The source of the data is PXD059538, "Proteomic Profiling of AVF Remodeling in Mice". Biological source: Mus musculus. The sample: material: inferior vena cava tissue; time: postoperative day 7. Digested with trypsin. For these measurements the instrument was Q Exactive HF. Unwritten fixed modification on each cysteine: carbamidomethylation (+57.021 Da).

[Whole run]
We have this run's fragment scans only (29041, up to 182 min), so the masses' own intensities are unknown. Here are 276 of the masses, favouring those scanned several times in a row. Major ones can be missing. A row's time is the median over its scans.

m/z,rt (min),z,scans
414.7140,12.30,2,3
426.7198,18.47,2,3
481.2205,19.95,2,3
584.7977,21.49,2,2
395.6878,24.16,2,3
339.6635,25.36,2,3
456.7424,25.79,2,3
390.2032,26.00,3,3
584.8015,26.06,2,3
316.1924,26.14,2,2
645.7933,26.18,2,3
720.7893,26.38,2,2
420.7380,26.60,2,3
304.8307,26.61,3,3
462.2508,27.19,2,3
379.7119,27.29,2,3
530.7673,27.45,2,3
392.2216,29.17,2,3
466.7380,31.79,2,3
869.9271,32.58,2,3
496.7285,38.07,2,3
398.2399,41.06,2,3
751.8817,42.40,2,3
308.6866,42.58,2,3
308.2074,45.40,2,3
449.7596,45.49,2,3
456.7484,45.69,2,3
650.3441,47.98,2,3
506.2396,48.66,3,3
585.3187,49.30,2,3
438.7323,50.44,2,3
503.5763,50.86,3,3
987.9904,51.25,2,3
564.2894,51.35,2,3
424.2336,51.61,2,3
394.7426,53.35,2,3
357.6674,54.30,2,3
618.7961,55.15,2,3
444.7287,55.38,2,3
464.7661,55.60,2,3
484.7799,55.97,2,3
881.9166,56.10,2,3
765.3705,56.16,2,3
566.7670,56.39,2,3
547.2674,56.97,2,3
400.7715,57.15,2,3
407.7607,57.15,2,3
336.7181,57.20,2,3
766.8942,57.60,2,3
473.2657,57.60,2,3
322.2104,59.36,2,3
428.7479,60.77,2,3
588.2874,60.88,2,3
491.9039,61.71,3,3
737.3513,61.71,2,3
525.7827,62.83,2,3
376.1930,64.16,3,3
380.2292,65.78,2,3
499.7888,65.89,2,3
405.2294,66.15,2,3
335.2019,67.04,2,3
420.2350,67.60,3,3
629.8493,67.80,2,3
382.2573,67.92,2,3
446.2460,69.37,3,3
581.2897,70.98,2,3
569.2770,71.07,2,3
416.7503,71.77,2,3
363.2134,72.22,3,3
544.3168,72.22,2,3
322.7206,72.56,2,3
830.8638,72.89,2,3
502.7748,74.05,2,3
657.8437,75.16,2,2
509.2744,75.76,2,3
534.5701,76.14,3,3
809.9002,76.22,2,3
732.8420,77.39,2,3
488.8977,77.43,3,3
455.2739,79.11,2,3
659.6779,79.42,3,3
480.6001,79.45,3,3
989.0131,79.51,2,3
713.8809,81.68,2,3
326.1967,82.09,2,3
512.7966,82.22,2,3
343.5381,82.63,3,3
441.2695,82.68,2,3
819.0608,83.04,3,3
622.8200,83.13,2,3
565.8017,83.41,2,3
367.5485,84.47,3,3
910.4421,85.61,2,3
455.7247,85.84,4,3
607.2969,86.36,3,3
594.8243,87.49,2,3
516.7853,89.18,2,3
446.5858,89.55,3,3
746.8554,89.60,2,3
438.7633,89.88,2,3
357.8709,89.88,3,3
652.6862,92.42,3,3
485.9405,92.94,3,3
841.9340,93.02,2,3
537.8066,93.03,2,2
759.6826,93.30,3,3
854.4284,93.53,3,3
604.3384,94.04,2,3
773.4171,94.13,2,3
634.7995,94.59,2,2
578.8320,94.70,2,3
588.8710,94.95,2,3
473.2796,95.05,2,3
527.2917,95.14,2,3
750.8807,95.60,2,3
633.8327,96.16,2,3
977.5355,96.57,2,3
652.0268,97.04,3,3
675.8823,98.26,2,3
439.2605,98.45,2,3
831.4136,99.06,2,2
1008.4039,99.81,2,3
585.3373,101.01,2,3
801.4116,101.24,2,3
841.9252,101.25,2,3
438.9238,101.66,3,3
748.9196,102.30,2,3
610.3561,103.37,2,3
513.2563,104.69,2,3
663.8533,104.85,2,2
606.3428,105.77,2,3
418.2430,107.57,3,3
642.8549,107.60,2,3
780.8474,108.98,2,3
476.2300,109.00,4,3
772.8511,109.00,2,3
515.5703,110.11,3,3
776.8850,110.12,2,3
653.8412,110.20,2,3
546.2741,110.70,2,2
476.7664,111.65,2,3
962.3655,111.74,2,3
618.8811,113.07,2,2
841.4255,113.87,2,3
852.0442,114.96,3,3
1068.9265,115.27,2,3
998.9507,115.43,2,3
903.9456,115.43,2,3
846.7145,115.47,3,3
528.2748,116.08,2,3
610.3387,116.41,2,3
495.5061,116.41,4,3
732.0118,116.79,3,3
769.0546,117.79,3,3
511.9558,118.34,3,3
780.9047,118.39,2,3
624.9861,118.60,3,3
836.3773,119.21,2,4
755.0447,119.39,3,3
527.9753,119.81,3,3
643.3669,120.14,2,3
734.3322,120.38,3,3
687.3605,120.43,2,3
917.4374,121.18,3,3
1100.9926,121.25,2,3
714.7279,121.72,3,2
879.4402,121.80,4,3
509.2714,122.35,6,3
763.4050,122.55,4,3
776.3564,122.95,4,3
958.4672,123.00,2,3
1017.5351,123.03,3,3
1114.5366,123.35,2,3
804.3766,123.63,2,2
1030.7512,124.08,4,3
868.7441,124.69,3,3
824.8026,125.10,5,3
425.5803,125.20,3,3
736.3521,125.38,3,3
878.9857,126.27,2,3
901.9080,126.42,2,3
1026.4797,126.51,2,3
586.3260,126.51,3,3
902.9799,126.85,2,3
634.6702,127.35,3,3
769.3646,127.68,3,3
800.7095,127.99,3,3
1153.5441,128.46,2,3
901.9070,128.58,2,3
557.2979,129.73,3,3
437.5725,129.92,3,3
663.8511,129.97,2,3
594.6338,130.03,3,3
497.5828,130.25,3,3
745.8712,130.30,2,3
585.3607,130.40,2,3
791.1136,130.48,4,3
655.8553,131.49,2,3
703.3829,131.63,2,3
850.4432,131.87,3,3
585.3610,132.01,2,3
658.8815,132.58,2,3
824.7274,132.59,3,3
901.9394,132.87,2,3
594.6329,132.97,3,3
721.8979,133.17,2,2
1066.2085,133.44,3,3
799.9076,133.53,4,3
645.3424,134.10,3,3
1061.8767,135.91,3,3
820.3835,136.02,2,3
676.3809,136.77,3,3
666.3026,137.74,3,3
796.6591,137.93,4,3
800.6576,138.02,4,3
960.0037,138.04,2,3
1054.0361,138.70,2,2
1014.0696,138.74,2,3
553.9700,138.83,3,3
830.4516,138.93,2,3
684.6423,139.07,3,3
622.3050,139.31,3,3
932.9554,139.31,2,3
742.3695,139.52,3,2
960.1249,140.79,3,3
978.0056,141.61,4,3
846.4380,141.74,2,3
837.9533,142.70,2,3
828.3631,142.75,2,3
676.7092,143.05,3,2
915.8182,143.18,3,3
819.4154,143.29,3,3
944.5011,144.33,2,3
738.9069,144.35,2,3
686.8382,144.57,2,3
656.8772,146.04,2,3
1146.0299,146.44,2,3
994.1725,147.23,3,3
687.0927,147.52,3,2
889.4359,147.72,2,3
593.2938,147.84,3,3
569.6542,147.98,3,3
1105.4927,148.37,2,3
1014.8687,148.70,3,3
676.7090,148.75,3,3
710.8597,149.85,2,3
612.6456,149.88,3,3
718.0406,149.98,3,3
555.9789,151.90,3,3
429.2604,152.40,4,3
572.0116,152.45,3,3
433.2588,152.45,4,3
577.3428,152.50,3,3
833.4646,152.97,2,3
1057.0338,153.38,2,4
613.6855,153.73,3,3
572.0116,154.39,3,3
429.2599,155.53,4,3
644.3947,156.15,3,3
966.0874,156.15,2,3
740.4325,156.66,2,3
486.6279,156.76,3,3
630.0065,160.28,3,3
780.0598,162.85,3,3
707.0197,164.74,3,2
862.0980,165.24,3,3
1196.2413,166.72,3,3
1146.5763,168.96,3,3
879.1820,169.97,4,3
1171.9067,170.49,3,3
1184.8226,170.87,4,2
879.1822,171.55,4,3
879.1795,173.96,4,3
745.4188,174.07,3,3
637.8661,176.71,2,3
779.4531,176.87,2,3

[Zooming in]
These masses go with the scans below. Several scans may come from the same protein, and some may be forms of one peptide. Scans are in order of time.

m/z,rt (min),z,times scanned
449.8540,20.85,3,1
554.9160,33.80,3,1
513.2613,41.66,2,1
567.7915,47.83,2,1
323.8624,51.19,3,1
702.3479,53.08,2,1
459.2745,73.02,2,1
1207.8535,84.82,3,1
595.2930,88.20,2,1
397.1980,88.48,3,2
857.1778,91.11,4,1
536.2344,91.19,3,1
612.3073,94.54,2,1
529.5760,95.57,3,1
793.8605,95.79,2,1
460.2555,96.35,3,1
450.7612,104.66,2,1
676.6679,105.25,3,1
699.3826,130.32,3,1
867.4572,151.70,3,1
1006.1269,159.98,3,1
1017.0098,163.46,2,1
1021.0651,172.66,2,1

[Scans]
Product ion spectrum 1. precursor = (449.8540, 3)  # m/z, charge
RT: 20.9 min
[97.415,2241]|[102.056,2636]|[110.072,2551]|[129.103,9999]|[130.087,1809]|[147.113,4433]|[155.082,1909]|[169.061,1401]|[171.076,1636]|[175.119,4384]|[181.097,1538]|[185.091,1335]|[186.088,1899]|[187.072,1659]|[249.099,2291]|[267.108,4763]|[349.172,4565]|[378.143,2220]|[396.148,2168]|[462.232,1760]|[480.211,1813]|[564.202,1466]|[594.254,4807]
Rank 1: EHEADTANMSDK
Confidence: confident
Protein: N-alpha-acetyltransferase 15, NatA auxiliary subunit (Naa15, Q80UM3)
Ions assigned: 102.06 a1+; 110.07 Imm-H; 129.10 y1-H2O+; 130.09 y1-NH3+; 147.11 y1+; 186.09 internal AN; 187.07 internal AD; 249.10 b2-H2O+; 267.11 b2+; 349.17 y3+; 378.14 b3-H2O+; 396.15 b3+; 480.21 y4+; 564.20 b5-H2O+; 594.25 y5+

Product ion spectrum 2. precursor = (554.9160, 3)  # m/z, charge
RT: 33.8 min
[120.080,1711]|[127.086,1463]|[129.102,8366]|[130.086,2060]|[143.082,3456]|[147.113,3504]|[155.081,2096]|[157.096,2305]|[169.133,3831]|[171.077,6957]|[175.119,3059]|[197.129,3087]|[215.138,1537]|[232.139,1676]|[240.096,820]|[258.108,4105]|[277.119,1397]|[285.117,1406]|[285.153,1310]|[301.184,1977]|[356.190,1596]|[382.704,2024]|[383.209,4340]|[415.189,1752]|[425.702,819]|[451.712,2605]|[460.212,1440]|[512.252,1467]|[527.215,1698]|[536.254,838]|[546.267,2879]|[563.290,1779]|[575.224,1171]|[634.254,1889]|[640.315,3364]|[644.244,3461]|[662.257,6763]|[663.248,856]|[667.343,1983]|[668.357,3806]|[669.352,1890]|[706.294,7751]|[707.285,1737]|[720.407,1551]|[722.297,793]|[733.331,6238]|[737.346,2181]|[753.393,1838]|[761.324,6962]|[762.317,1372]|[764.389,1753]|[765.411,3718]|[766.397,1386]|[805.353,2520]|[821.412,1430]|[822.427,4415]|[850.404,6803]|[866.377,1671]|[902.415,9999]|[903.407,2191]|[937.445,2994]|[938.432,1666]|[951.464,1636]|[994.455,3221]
Rank 1: REECSVPVCGQEGR
Confidence: confident
Protein: Prothrombin (F2, P19221)
Ions assigned: 175.12 y1+; 232.14 y2+; 415.19 b3+; 451.71 y8++; 546.27 y5+; 575.22 b4+; 644.24 b5-H2O+; 662.26 b5+; 706.29 y6+; 733.33 a6+; 761.32 b6+; 805.35 y7+; 902.42 y8+

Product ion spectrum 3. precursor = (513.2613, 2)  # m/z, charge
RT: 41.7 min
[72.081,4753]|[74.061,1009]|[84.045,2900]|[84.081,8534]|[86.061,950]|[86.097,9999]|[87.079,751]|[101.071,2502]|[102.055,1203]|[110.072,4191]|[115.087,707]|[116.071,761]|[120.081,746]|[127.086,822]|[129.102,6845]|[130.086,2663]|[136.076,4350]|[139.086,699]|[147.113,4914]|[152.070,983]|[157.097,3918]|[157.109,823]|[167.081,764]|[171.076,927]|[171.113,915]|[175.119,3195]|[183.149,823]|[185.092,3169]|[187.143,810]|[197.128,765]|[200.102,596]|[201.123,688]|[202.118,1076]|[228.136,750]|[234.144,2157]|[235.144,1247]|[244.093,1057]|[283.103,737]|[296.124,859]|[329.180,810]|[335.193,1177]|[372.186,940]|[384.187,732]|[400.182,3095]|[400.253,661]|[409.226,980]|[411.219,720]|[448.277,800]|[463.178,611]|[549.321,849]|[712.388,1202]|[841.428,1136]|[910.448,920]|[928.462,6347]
Rank 1: PSEYTLTSK
Confidence: confident
Protein: Choline transporter-like protein 1 (Slc44a1, Q6X893)
Ions assigned: 74.06 Imm-T; 84.05 Imm-E-H2O; 84.08 Imm-K-NH3; 86.10 Imm-L/I; 102.06 Imm-E; 129.10 y1-H2O+; 130.09 y1-NH3+; 136.08 Imm-Y; 147.11 y1+; 157.10 a2+; 167.08 b2-H2O+; 185.09 b2+; 234.14 y2+; 296.12 b3-H2O+; 335.19 y3+; 448.28 y4+; 549.32 y5+; 712.39 y6+; 841.43 y7+; 910.45 y8-H2O+; 928.46 y8+

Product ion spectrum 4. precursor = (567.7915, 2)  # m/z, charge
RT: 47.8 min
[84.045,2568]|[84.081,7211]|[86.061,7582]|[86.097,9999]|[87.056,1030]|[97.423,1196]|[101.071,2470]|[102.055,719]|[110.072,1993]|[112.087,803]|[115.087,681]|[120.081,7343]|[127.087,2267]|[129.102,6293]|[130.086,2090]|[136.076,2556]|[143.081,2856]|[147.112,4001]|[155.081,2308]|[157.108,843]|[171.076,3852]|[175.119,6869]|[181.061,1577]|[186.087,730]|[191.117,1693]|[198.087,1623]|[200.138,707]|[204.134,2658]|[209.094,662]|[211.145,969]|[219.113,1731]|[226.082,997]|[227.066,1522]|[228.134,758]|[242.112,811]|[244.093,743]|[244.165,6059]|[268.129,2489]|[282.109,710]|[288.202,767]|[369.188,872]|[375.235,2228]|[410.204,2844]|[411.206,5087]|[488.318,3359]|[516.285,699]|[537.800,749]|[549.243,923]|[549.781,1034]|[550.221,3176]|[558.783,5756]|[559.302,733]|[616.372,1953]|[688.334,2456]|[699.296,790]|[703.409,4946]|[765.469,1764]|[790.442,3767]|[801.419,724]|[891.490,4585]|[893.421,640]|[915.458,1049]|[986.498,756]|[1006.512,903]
Rank 1: QDTSSQLSLR
Confidence: confident
Protein: Sphingosine-1-phosphate transporter MFSD2B (Mfsd2b, Q3T9M1)
Ions assigned: 84.05 Imm-Q-NH3; 86.10 Imm-L/I; 101.07 a1+; 112.09 Imm-R-NH3; 157.11 y1-H2O+; 175.12 y1+; 226.08 b2-H2O+; 227.07 b2-NH3+; 244.09 b2+; 288.20 y2+; 375.24 y3+; 488.32 y4+; 558.78 precursor-H2O++; 616.37 y5+; 703.41 y6+; 790.44 y7+; 891.49 y8+; 1006.51 y9+

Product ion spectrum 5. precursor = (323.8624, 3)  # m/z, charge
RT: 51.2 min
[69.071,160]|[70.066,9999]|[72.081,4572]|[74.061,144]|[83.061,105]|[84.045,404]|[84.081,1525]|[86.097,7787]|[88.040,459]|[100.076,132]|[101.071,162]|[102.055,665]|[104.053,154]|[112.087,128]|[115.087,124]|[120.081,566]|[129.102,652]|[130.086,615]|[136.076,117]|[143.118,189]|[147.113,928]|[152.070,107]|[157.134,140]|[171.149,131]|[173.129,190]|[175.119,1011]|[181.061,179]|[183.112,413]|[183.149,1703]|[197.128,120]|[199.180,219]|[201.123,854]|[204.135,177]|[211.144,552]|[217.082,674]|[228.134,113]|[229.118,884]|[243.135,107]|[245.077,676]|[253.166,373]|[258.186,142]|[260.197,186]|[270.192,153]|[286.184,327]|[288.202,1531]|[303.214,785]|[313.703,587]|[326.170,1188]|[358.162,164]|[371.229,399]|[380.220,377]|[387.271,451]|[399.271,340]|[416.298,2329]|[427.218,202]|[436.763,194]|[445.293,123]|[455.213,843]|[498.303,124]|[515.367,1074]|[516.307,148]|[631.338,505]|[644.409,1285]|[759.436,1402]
Rank 1: PLDEVLRK
Confidence: fairly confident
Ions assigned: 70.07 Imm-P; 72.08 Imm-V; 74.06 y1++; 84.05 Imm-E-H2O; 84.08 Imm-K-NH3; 86.10 Imm-L/I; 88.04 Imm-D; 102.06 Imm-E; 112.09 Imm-R-NH3; 129.10 y1-H2O+; 130.09 y1-NH3+; 147.11 y1+; 183.15 a2+; 201.12 internal LD-CO; 211.14 b2+; 217.08 internal DE-CO; 229.12 internal LD; 245.08 internal DE; 258.19 y4++; 270.19 internal LR; 286.18 y2-NH3+; 303.21 y2+; 313.70 y5-H2O++; 326.17 b3+; 358.16 internal LDE; 380.22 y6++; 399.27 y3-NH3+; 416.30 y3+; 427.22 a4+; 436.76 y7++; 455.21 b4+; 498.30 internal EVLR; 515.37 y4+; 644.41 y5+; 759.44 y6+

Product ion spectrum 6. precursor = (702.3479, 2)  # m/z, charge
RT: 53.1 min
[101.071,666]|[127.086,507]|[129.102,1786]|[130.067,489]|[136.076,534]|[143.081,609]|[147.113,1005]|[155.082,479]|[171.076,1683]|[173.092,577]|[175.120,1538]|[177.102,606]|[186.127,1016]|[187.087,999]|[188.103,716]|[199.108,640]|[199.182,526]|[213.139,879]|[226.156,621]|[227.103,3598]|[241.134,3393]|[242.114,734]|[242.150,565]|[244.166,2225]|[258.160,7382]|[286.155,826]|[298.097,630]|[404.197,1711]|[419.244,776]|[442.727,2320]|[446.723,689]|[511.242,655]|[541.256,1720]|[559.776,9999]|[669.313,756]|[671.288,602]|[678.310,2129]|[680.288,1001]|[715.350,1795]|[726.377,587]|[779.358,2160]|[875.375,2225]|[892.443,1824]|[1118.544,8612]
Rank 1: WVPEITHHCPK
Confidence: confident
Protein: Cell division control protein 42 homolog (Cdc42, P60766)
Ions assigned: 129.10 y1-H2O+; 147.11 y1+; 199.11 internal PE-CO; 226.16 y2-H2O+; 227.10 internal PE; 244.17 y2+; 258.16 a2+; 286.16 b2+; 298.10 internal HC; 404.20 y3+; 446.72 y7++; 511.24 y8++; 541.26 y4+; 559.78 y9++; 678.31 y5+; 715.35 internal PEITHH; 726.38 b6+; 779.36 y6+; 892.44 y7+; 1118.54 y9+

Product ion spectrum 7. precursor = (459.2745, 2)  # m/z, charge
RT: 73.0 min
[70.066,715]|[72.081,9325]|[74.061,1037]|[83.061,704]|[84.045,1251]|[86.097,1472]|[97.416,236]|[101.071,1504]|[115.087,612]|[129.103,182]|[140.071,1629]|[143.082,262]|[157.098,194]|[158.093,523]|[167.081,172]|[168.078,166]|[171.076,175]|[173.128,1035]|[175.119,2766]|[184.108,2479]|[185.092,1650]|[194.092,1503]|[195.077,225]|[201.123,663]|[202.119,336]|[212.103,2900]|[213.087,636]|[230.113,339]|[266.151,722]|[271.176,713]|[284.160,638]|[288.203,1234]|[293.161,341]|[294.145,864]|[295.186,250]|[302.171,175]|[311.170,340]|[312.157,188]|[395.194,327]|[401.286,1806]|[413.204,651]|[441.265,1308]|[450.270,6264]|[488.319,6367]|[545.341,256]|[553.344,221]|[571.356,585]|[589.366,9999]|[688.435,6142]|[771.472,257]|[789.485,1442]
Rank 1: QTVTSLLR
Confidence: confident
Protein: Prothrombin (F2, P19221)
Ions assigned: 72.08 Imm-V; 74.06 Imm-T; 84.05 Imm-Q-NH3; 86.10 Imm-L/I; 101.07 a1+; 158.09 y1-NH3+; 173.13 internal TV-CO; 175.12 y1+; 201.12 internal TV; 202.12 a2+; 212.10 b2-H2O+; 213.09 b2-NH3+; 230.11 b2+; 271.18 y2-NH3+; 284.16 internal TVT-H2O; 288.20 y2+; 295.19 y5++; 302.17 internal TVT; 311.17 b3-H2O+; 312.16 b3-NH3+; 401.29 y3+; 413.20 b4-NH3+; 450.27 precursor-H2O++; 488.32 y4+; 571.36 y5-H2O+; 589.37 y5+; 688.44 y6+; 771.47 y7-H2O+; 789.49 y7+

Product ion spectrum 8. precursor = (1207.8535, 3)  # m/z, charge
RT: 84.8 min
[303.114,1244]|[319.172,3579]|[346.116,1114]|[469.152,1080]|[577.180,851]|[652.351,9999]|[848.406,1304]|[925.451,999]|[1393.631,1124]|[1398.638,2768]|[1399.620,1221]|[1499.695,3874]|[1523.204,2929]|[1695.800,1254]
Rank 1: ACACNPYGTVQQQSSCNPVTGQCQCLPHVSGR
Confidence: fairly confident
Protein: Laminin subunit gamma-1 (Lamc1, P02468)
Ions assigned: 303.11 b3+; 319.17 y3+; 346.12 internal ACN; 577.18 b5+; 652.35 y6+; 848.41 y15++; 925.45 y8+; 1398.64 y12+; 1499.70 y13+; 1523.20 y27++; 1695.80 y15+

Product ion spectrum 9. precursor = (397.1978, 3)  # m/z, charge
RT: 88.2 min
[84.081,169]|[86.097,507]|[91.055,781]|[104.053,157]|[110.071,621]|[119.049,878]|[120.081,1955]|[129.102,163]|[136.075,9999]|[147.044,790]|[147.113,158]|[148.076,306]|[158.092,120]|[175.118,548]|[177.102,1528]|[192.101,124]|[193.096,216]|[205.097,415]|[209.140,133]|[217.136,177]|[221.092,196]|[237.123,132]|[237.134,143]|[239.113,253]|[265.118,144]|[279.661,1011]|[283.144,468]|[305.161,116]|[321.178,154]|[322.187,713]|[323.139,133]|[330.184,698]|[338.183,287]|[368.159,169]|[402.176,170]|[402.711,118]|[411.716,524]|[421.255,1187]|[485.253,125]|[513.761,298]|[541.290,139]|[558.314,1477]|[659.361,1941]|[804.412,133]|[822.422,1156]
Rank 1: YGFYTHVFR
Confidence: confident
Protein: Prothrombin (F2, P19221)
Ions assigned: 110.07 Imm-H; 120.08 Imm-F; 136.08 Imm-Y; 158.09 y1-NH3+; 175.12 y1+; 177.10 internal GF-CO; 193.10 a2+; 205.10 internal GF; 209.14 internal HV-CO; 221.09 b2+; 237.12 internal YT-CO; 237.13 internal HV; 239.11 internal TH; 265.12 internal YT; 279.66 y4++; 305.16 y2-NH3+; 321.18 y5-H2O++; 322.19 y2+; 330.18 y5++; 338.18 internal THV; 368.16 b3+; 402.18 internal YTH; 402.71 y6-H2O++; 411.72 y6++; 421.26 y3+; 485.25 y7++; 513.76 y8++; 541.29 y4-NH3+; 558.31 y4+; 659.36 y5+; 804.41 y6-H2O+; 822.42 y6+

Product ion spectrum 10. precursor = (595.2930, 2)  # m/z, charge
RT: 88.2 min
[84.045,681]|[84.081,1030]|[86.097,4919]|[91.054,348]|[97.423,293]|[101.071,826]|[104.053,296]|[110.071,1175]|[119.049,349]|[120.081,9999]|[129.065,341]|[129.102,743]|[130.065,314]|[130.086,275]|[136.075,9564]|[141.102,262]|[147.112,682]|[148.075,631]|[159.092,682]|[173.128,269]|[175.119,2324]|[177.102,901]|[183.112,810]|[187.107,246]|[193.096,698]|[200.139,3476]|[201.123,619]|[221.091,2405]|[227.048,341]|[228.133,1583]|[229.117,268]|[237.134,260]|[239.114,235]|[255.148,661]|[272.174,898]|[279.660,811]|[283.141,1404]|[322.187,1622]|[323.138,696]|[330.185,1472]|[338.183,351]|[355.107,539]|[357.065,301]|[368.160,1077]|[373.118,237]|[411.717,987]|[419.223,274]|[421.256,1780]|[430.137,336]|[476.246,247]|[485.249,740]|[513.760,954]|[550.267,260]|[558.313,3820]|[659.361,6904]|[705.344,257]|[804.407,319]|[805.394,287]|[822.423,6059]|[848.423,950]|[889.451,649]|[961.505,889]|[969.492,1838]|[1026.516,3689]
Same neutral mass as scan 9, in a different charge state and at about the same time. The peaks in common include scan 9's y4+, y4++, y5+, y5++, y6+, y6++, y7++ and y8++.
Rank 1: YGFYTHVFR
Confidence: confident
Protein: Prothrombin (F2, P19221)
Ions assigned: 110.07 Imm-H; 120.08 Imm-F; 136.08 Imm-Y; 175.12 y1+; 193.10 a2+; 221.09 b2+; 237.13 internal HV; 239.11 internal TH; 279.66 y4++; 322.19 y2+; 330.19 y5++; 338.18 internal THV; 368.16 b3+; 411.72 y6++; 421.26 y3+; 476.25 y7-H2O++; 485.25 y7++; 513.76 y8++; 558.31 y4+; 659.36 y5+; 804.41 y6-H2O+; 805.39 y6-NH3+; 822.42 y6+; 969.49 y7+; 1026.52 y8+
Apparently also in the isolation window: NIIGLQMGTNK (2+, m/z 594.82): 147.11 y1+; 228.13 b2+; 419.22 y4+; 550.27 y5+; 848.42 y8+; 961.51 y9+

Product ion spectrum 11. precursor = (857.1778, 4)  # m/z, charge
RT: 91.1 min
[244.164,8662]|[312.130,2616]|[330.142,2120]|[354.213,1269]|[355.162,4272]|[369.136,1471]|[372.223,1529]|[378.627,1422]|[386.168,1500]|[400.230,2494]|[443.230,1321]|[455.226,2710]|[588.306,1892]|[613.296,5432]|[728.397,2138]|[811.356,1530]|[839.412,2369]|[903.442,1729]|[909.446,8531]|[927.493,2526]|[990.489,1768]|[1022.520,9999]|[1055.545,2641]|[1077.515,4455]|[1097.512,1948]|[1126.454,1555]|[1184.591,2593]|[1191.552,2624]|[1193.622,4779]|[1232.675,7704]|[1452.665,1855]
Rank 1: KGSPDQPQALPLPEQAQEQAQEQAQEQVQPK
Confidence: fairly confident
Protein: Apolipoprotein A-IV (Apoa4, P06728)
Ions assigned: 244.16 y2+; 354.21 y3-H2O+; 355.16 internal PEQ; 372.22 y3+; 386.17 internal QEQ; 455.23 b9++; 613.30 b6+; 728.40 y6+; 839.41 y7-NH3+; 909.45 b9+; 927.49 y8+; 1022.52 b10+; 1055.55 y9+; 1097.51 y19++; 1184.59 y10+; 1232.68 b12+

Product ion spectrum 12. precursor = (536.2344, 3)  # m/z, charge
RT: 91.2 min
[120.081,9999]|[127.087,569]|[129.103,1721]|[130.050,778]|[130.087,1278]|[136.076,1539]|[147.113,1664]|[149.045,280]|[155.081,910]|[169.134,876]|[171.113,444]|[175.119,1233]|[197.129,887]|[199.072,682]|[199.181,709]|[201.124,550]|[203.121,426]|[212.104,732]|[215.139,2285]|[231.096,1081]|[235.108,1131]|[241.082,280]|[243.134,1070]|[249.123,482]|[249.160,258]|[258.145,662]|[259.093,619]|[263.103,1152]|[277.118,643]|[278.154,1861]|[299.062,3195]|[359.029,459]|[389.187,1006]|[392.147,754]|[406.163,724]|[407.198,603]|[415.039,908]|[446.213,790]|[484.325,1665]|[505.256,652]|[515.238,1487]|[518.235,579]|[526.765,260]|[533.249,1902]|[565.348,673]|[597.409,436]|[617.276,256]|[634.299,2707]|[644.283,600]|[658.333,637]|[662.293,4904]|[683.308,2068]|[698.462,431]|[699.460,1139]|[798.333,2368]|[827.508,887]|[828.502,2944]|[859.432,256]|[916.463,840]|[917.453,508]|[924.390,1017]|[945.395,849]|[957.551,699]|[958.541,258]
Rank 1: RMTGSEFDFEEMK
Confidence: confident
Protein: Rab GDP dissociation inhibitor beta (Gdi2, Q61598)
Ions assigned: 120.08 Imm-F; 129.10 y1-H2O+; 130.09 y1-NH3+; 147.11 y1+; 231.10 internal EE-CO; 235.11 internal FD-CO; 241.08 internal EE-H2O; 249.12 internal EF-CO; 259.09 internal EE; 263.10 internal FD; 277.12 internal EF; 278.15 y2+; 389.19 y3-H2O+; 392.15 internal EFD; 406.16 internal FEE; 407.20 y3+; 446.21 b4+; 505.26 a5+; 515.24 b5-H2O+; 518.24 y4-H2O+; 533.25 b5+; 634.30 a6+; 644.28 b6-H2O+; 662.29 b6+; 683.31 y5+; 798.33 y6+; 924.39 b8+; 945.40 y7+

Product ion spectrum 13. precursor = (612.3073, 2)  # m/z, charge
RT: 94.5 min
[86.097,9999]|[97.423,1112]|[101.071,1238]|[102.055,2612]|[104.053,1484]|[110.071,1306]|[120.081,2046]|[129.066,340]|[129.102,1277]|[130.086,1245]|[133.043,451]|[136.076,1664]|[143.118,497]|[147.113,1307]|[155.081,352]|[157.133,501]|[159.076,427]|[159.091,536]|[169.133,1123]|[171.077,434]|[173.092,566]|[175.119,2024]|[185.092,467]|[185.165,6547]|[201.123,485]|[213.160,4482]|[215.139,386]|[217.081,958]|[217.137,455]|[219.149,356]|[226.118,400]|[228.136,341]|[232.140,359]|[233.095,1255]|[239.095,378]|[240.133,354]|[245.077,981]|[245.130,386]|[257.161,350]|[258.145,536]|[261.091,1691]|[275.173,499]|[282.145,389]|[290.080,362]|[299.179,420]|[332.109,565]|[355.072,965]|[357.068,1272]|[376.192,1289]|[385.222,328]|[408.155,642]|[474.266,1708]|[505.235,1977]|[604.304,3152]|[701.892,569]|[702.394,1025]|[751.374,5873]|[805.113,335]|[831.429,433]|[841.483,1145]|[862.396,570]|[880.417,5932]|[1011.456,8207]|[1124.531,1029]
Rank 1: VLMEFVENSR
Confidence: confident
Protein: Choline transporter-like protein 1 (Slc44a1, Q6X893)
Ions assigned: 86.10 Imm-L/I; 102.06 Imm-E; 104.05 Imm-M; 120.08 Imm-F; 175.12 y1+; 185.17 a2+; 213.16 b2+; 217.14 internal LM-CO; 233.10 internal ME-CO; 245.13 internal LM; 261.09 internal ME; 376.19 y3+; 408.16 internal MEF; 505.24 y4+; 604.30 y5+; 751.37 y6+; 880.42 y7+; 1011.46 y8+; 1124.53 y9+

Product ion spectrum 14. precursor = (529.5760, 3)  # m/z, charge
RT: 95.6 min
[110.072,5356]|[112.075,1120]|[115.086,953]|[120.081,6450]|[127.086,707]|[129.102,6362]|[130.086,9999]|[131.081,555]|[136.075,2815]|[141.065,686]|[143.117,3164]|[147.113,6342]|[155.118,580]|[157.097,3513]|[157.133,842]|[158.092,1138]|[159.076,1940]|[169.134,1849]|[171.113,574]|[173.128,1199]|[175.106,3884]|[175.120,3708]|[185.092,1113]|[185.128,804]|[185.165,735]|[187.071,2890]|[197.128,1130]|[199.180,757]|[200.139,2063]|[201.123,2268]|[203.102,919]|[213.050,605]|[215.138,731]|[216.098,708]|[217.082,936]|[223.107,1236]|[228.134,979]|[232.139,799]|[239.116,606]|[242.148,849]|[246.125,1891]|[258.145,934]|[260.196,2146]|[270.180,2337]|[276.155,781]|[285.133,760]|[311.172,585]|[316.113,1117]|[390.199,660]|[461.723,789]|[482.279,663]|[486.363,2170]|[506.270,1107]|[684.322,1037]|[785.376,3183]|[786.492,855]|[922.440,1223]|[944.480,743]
Rank 1: TTDAEFHTFFNEK
Confidence: confident
Protein: Prothrombin (F2, P19221)
Ions assigned: 110.07 Imm-H; 120.08 Imm-F; 129.10 y1-H2O+; 130.09 y1-NH3+; 147.11 y1+; 175.11 a2+; 185.09 b2-H2O+; 203.10 b2+; 258.15 y2-H2O+; 276.16 y2+; 316.11 internal DAE; 390.20 y3+; 461.72 y7++; 785.38 y6+; 922.44 y7+

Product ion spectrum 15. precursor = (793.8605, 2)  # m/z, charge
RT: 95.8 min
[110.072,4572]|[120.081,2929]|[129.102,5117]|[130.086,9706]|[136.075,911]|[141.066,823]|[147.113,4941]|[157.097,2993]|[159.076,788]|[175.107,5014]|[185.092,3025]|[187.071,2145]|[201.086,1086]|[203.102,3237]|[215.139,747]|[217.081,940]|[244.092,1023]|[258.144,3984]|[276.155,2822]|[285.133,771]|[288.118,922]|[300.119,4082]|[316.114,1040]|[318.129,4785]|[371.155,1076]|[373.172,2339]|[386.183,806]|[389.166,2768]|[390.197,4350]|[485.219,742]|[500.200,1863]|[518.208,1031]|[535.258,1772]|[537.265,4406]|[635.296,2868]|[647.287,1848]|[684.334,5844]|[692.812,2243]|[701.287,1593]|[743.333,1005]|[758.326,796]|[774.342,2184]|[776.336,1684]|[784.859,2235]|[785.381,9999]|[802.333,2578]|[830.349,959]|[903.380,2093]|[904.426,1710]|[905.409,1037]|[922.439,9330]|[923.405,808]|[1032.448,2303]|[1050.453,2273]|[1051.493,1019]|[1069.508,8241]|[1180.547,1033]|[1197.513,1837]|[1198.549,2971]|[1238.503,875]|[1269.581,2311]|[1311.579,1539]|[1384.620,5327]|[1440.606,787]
Same neutral mass as scan 14, at another charge and at about the same time. Shared peaks include that scan's b2+, y1+, y2+, y3+, y6+ and y7+.
Rank 1: TTDAEFHTFFNEK
Confidence: confident
Protein: Prothrombin (F2, P19221)
Ions assigned: 110.07 Imm-H; 120.08 Imm-F; 129.10 y1-H2O+; 130.09 y1-NH3+; 147.11 y1+; 159.08 internal DA-CO; 175.11 a2+; 185.09 b2-H2O+; 187.07 internal DA; 201.09 internal AE; 203.10 b2+; 217.08 internal TD; 244.09 internal NE; 258.14 y2-H2O+; 276.16 y2+; 285.13 internal FH; 288.12 internal TDA; 300.12 b3-H2O+; 316.11 internal DAE; 318.13 b3+; 371.16 b4-H2O+; 373.17 y3-NH3+; 386.18 internal FHT; 389.17 b4+; 390.20 y3+; 500.20 b5-H2O+; 518.21 b5+; 535.26 y8++; 537.27 y4+; 635.30 y10++; 684.33 y5+; 692.81 y11++; 743.33 y12++; 774.34 a7+; 784.86 precursor-H2O++; 785.38 y6+; 802.33 b7+; 903.38 b8+; 904.43 y7-H2O+; 905.41 y7-NH3+; 922.44 y7+; 1032.45 b9-H2O+; 1050.45 b9+; 1051.49 y8-H2O+; 1069.51 y8+; 1180.55 y9-H2O+; 1197.51 b10+; 1198.55 y9+; 1269.58 y10+; 1384.62 y11+; 1440.61 b12+

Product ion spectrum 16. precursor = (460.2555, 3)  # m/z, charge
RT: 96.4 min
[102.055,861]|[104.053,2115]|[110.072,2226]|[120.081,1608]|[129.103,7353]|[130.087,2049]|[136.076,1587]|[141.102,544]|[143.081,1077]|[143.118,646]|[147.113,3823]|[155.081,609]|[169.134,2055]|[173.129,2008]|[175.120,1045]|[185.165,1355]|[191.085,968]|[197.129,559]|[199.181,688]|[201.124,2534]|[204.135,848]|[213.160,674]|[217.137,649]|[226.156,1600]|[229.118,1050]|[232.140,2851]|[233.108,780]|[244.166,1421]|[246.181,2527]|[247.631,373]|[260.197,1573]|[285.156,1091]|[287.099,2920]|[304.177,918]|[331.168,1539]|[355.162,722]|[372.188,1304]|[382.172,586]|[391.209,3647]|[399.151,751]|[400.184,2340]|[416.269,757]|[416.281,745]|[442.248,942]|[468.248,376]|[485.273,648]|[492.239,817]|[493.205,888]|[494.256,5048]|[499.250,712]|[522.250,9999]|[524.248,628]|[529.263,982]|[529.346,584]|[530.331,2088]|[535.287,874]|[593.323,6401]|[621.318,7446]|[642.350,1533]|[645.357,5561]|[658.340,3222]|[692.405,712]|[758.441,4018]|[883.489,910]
Rank 1: RFSMVIDNGIVK
Confidence: confident
Protein: Peroxiredoxin-5, mitochondrial (Prdx5, P99029)
Ions assigned: 104.05 Imm-M; 120.08 Imm-F; 129.10 y1-H2O+; 130.09 y1-NH3+; 147.11 y1+; 246.18 y2+; 285.16 internal NGI; 287.10 internal DNG; 304.18 b2+; 391.21 b3+; 400.18 internal IDNG; 494.26 a4+; 522.25 b4+; 530.33 y5+; 593.32 a5+; 621.32 b5+; 645.36 y6+; 758.44 y7+

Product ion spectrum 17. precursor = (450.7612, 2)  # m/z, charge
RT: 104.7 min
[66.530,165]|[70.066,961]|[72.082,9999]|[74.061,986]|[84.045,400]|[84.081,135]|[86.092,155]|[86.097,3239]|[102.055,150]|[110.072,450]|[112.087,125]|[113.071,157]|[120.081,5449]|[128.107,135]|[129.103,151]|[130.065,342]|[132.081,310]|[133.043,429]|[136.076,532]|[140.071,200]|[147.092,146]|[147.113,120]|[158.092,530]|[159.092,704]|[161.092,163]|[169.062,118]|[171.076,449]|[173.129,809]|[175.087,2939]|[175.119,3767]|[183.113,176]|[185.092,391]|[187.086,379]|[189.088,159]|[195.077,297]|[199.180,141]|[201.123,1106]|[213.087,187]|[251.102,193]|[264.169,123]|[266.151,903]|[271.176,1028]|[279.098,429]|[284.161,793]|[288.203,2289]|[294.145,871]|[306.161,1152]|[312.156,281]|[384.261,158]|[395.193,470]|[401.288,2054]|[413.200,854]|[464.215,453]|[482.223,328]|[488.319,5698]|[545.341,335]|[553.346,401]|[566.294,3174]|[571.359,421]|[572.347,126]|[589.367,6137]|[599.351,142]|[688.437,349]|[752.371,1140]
Compared with scan 7, the neutral mass is about 17.03 Da lighter. The peaks in common include that scan's y1+, y2+, y3+, y4+, y5+ and y6+. Shifted by that mass: scan 7's b2+ to 213.09.
Rank 1: [Gln->pyro-Glu]-QTVTSLLR
Confidence: confident
Protein: Prothrombin (F2, P19221)
Ions assigned: 72.08 Imm-V; 74.06 Imm-T; 84.05 a1+; 86.10 Imm-L/I; 112.09 Imm-R-NH3; 158.09 y1-NH3+; 161.09 internal TS-CO; 171.08 internal TS-H2O; 173.13 internal TV-CO; 175.12 y1+; 183.11 internal TV-H2O; 185.09 a2+; 189.09 internal TS; 195.08 b2-H2O+; 201.12 internal TV; 213.09 b2+; 271.18 y2-NH3+; 284.16 a3+; 288.20 y2+; 294.15 b3-H2O+; 312.16 b3+; 384.26 y3-NH3+; 395.19 b4-H2O+; 401.29 y3+; 413.20 b4+; 482.22 b5-H2O+; 488.32 y4+; 571.36 y5-H2O+; 589.37 y5+; 688.44 y6+

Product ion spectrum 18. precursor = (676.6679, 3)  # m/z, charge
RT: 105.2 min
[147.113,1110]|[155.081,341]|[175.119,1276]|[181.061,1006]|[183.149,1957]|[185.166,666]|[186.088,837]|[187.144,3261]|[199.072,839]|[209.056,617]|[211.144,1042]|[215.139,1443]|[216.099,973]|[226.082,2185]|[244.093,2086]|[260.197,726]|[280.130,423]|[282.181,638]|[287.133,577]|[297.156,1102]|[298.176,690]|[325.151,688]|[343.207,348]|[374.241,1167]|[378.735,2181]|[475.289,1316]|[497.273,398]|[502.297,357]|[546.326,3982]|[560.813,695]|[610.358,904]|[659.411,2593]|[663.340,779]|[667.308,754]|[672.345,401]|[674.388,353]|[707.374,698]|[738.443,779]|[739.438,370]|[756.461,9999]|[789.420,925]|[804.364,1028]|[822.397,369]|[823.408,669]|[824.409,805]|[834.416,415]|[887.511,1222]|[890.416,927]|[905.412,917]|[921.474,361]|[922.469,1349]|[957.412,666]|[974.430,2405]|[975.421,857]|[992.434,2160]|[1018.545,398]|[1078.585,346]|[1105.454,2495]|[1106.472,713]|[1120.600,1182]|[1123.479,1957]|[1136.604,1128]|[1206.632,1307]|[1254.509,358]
Rank 1: ENVDNLHTSMMPLATNLK
Confidence: confident
Protein: Apolipoprotein A-IV (Apoa4, P06728)
Ions assigned: 147.11 y1+; 183.15 internal PL-CO; 211.14 internal PL; 216.10 a2+; 226.08 b2-H2O+; 244.09 b2+; 260.20 y2+; 282.18 internal PLA; 287.13 internal ATN; 325.15 b3-H2O+; 374.24 y3+; 378.74 y7++; 475.29 y4+; 497.27 internal PLATN; 546.33 y5+; 610.36 internal PLATNL; 659.41 y6+; 663.34 y12-H2O++; 667.31 b6-H2O+; 672.35 y12++; 739.44 y7-NH3+; 756.46 y7+; 804.36 b7-H2O+; 834.42 y15-H2O++; 887.51 y8+; 905.41 b8-H2O+; 1018.55 y9+; 1123.48 b10-H2O+; 1206.63 y11+

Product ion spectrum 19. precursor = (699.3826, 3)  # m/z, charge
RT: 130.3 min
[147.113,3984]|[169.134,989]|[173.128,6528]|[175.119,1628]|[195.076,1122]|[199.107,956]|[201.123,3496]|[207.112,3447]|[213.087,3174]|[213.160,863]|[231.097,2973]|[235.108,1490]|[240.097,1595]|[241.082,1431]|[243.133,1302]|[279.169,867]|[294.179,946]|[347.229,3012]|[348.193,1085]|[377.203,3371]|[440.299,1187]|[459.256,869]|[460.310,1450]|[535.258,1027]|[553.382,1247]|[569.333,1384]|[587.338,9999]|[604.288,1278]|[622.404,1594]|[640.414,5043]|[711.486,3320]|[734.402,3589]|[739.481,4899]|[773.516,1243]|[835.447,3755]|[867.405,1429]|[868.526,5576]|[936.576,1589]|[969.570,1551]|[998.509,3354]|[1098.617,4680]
Rank 1: RVLALSVETEYTFPLTEK
Confidence: confident
Protein: Large ribosomal subunit protein uL10 (Rplp0, P14869)
Ions assigned: 147.11 y1+; 173.13 internal LS-CO; 201.12 internal LS; 213.09 internal ET-H2O; 213.16 internal VL; 231.10 internal ET; 377.20 y3+; 440.30 b4+; 459.26 internal TFPL; 553.38 b5+; 569.33 y5-H2O+; 587.34 y5+; 622.40 b6-H2O+; 640.41 b6+; 711.49 a7+; 734.40 y6+; 739.48 b7+; 835.45 y7+; 868.53 b8+; 969.57 b9+; 998.51 y8+; 1098.62 b10+

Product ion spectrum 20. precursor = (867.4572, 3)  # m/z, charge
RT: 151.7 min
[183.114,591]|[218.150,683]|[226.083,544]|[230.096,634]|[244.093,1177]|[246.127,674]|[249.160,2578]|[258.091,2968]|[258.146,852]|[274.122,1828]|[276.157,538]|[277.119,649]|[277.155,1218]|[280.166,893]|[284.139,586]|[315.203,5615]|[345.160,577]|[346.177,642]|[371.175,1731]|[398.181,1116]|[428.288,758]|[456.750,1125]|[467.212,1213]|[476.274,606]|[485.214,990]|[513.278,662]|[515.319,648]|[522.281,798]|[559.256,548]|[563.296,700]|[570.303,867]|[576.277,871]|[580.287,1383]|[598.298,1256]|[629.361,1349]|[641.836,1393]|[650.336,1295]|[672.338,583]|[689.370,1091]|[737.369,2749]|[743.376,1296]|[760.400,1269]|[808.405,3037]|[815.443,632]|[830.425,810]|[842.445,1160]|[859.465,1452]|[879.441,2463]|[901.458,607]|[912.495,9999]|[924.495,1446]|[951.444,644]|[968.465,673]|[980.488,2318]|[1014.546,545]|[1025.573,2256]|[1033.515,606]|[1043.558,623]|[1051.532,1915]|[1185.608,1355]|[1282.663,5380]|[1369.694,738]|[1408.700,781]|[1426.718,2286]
Rank 1: LYQGNLAVTTLGSPCLPWNSLPAK
Confidence: confident
Protein: Prothrombin (F2, P19221)
Ions assigned: 218.15 y2+; 230.10 internal PC-CO; 246.13 internal CL-CO; 249.16 a2+; 258.09 internal PC; 258.15 internal LGS; 274.12 internal CL; 277.16 b2+; 284.14 internal PW; 315.20 y3+; 371.18 internal PCL; 398.18 internal PWN; 428.29 y4+; 456.75 y8++; 485.21 internal PWNS; 515.32 y5+; 559.26 b5-NH3+; 576.28 b5+; 598.30 internal PWNSL; 629.36 y6+; 641.84 y11++; 672.34 b6-NH3+; 743.38 b7-NH3+; 760.40 b7+; 815.44 y7+; 842.45 b8-NH3+; 859.47 b8+; 912.50 y8+; 1025.57 y9+; 1043.56 b10-H2O+; 1185.61 y10+; 1282.66 y11+; 1369.69 y12+; 1408.70 y13-H2O+; 1426.72 y13+

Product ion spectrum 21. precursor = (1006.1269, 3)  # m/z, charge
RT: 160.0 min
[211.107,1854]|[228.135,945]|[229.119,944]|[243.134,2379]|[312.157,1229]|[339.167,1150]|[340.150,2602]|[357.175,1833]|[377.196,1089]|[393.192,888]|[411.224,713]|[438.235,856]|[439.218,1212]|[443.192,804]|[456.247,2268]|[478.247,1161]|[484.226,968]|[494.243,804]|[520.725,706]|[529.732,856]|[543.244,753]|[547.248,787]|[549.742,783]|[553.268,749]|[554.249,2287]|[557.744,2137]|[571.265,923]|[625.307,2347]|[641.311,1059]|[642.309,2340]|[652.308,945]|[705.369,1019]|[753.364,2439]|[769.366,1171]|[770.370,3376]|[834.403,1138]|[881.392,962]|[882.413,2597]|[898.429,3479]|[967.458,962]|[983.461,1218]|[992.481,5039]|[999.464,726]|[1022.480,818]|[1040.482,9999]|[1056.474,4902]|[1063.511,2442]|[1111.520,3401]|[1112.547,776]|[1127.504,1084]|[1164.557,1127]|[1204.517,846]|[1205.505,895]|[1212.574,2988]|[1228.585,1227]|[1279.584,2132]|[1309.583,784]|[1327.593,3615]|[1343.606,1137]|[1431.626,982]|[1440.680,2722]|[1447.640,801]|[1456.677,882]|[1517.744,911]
Rank 1: QVEVDAQQCM[Oxidation]LEILDTAGTEQFTAM[Oxidation]R
Confidence: confident
Protein: Ras-related protein Rap-1b (Rap1b, Q99JI6)
Ions assigned: 211.11 b2-NH3+; 228.14 b2+; 229.12 internal VE; 243.13 internal LE; 312.16 y5-H2O++; 339.17 b3-H2O+; 340.15 b3-NH3+; 357.18 b3+; 393.19 y3+; 438.24 b4-H2O+; 439.22 b4-NH3+; 443.19 internal DAQQ; 456.25 b4+; 494.24 y4+; 553.27 b5-H2O+; 554.25 b5-NH3+; 571.27 b5+; 641.31 y5+; 642.31 b6+; 705.37 y6-CH4SO+; 769.37 y6+; 770.37 b7+; 881.39 b8-NH3+; 898.43 b8+; 992.48 y9-CH4SO+; 999.46 y8+; 1056.47 y9+; 1127.50 y10+; 1205.51 b10+; 1228.59 y11+; 1343.61 y12+; 1447.64 b12+; 1456.68 y13+

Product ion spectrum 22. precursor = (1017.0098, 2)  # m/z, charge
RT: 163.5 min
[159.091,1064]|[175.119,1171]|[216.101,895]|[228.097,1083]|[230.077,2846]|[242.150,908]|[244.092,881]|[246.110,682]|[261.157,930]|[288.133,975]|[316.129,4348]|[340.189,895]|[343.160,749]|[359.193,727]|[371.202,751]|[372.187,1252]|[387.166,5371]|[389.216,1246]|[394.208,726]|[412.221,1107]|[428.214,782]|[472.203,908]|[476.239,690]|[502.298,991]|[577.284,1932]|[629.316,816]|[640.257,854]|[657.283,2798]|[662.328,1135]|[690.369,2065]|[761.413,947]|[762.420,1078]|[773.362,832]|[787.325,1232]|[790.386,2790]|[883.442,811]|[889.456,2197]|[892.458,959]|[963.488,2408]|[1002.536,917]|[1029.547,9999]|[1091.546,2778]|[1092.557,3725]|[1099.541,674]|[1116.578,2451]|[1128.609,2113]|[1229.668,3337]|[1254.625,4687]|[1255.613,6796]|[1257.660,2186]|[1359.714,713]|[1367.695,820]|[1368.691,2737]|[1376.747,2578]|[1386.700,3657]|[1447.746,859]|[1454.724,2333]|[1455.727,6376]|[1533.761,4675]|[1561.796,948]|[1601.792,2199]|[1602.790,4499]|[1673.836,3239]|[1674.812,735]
Rank 1: WEALFEEVPELLTEAEK
Confidence: confident
Protein: Bifunctional purine biosynthesis protein ATIC (Atic, Q9CWJ9)
Ions assigned: 159.09 Imm-W; 288.13 a2+; 316.13 b2+; 340.19 internal PEL; 387.17 b3+; 476.24 y4+; 577.28 y5+; 629.32 b5-H2O+; 690.37 y6+; 1029.55 y9+; 1128.61 y10+; 1257.66 y11+; 1368.69 y12-H2O+; 1386.70 y12+; 1533.76 y13+

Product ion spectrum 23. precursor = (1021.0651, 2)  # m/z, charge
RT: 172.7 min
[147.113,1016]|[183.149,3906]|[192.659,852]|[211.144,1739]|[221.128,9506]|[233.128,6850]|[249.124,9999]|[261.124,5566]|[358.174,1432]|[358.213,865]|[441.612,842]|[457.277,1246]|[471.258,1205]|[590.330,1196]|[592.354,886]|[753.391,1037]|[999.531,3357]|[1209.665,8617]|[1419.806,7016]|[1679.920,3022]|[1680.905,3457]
Rank 1: TFIPYPLPLFVYSWIGK
Confidence: confident
Protein: NADH dehydrogenase [ubiquinone] 1 alpha subcomplex subunit 9, mitochondrial (Ndufa9, Q9DC69)
Ions assigned: 147.11 y1+; 183.15 internal IP-CO; 211.14 internal IP; 221.13 a2+; 233.13 internal PY-CO; 249.12 b2+; 261.12 internal PY; 358.17 internal PYP; 358.21 internal FIP; 471.26 internal IPYP; 590.33 y5+; 753.39 y6+; 999.53 y8+; 1209.67 y10+; 1419.81 y12+; 1679.92 y14+

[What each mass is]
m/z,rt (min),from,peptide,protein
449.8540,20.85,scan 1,EHEADTANMSDK,Naa15
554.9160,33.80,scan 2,REECSVPVCGQEGR,F2
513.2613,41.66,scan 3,PSEYTLTSK,Slc44a1
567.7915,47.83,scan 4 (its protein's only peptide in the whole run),QDTSSQLSLR,Mfsd2b (rests on one peptide)
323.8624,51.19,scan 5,PLDEVLRK,-
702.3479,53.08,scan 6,WVPEITHHCPK,Cdc42
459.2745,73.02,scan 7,QTVTSLLR,F2
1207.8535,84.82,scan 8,ACACNPYGTVQQQSSCNPVTGQCQCLPHVSGR,Lamc1
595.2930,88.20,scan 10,YGFYTHVFR,F2
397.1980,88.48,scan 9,YGFYTHVFR,F2
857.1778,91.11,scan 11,KGSPDQPQALPLPEQAQEQAQEQAQEQVQPK,Apoa4
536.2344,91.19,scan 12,RMTGSEFDFEEMK,Gdi2
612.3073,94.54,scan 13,VLMEFVENSR,Slc44a1
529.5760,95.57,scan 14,TTDAEFHTFFNEK,F2
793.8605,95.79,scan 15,TTDAEFHTFFNEK,F2
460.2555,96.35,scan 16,RFSMVIDNGIVK,Prdx5
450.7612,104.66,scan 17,[Gln->pyro-Glu]-QTVTSLLR,F2
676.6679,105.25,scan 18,ENVDNLHTSMMPLATNLK,Apoa4
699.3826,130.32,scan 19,RVLALSVETEYTFPLTEK,Rplp0
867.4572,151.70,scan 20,LYQGNLAVTTLGSPCLPWNSLPAK,F2
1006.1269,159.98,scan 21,QVEVDAQQCM[Oxidation]LEILDTAGTEQFTAM[Oxidation]R,Rap1b
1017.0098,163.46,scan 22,WEALFEEVPELLTEAEK,Atic
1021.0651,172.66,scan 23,TFIPYPLPLFVYSWIGK,Ndufa9

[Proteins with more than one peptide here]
- Scans 2, 7, 9, 10, 14, 15, 17 and 20: 5 peptides of Prothrombin (F2, P19221). These scans cover residues 179-192, 222-245, 312-324, 484-491 and 597-605 of its 618 residues.
- Scans 3 and 13: 2 peptides of Choline transporter-like protein 1 (Slc44a1, Q6X893). These scans cover residues 145-153 and 620-629 of its 653 residues.
- Scans 11 and 18: 2 peptides of Apolipoprotein A-IV (Apoa4, P06728). These scans cover residues 170-187 and 361-391 of its 395 residues.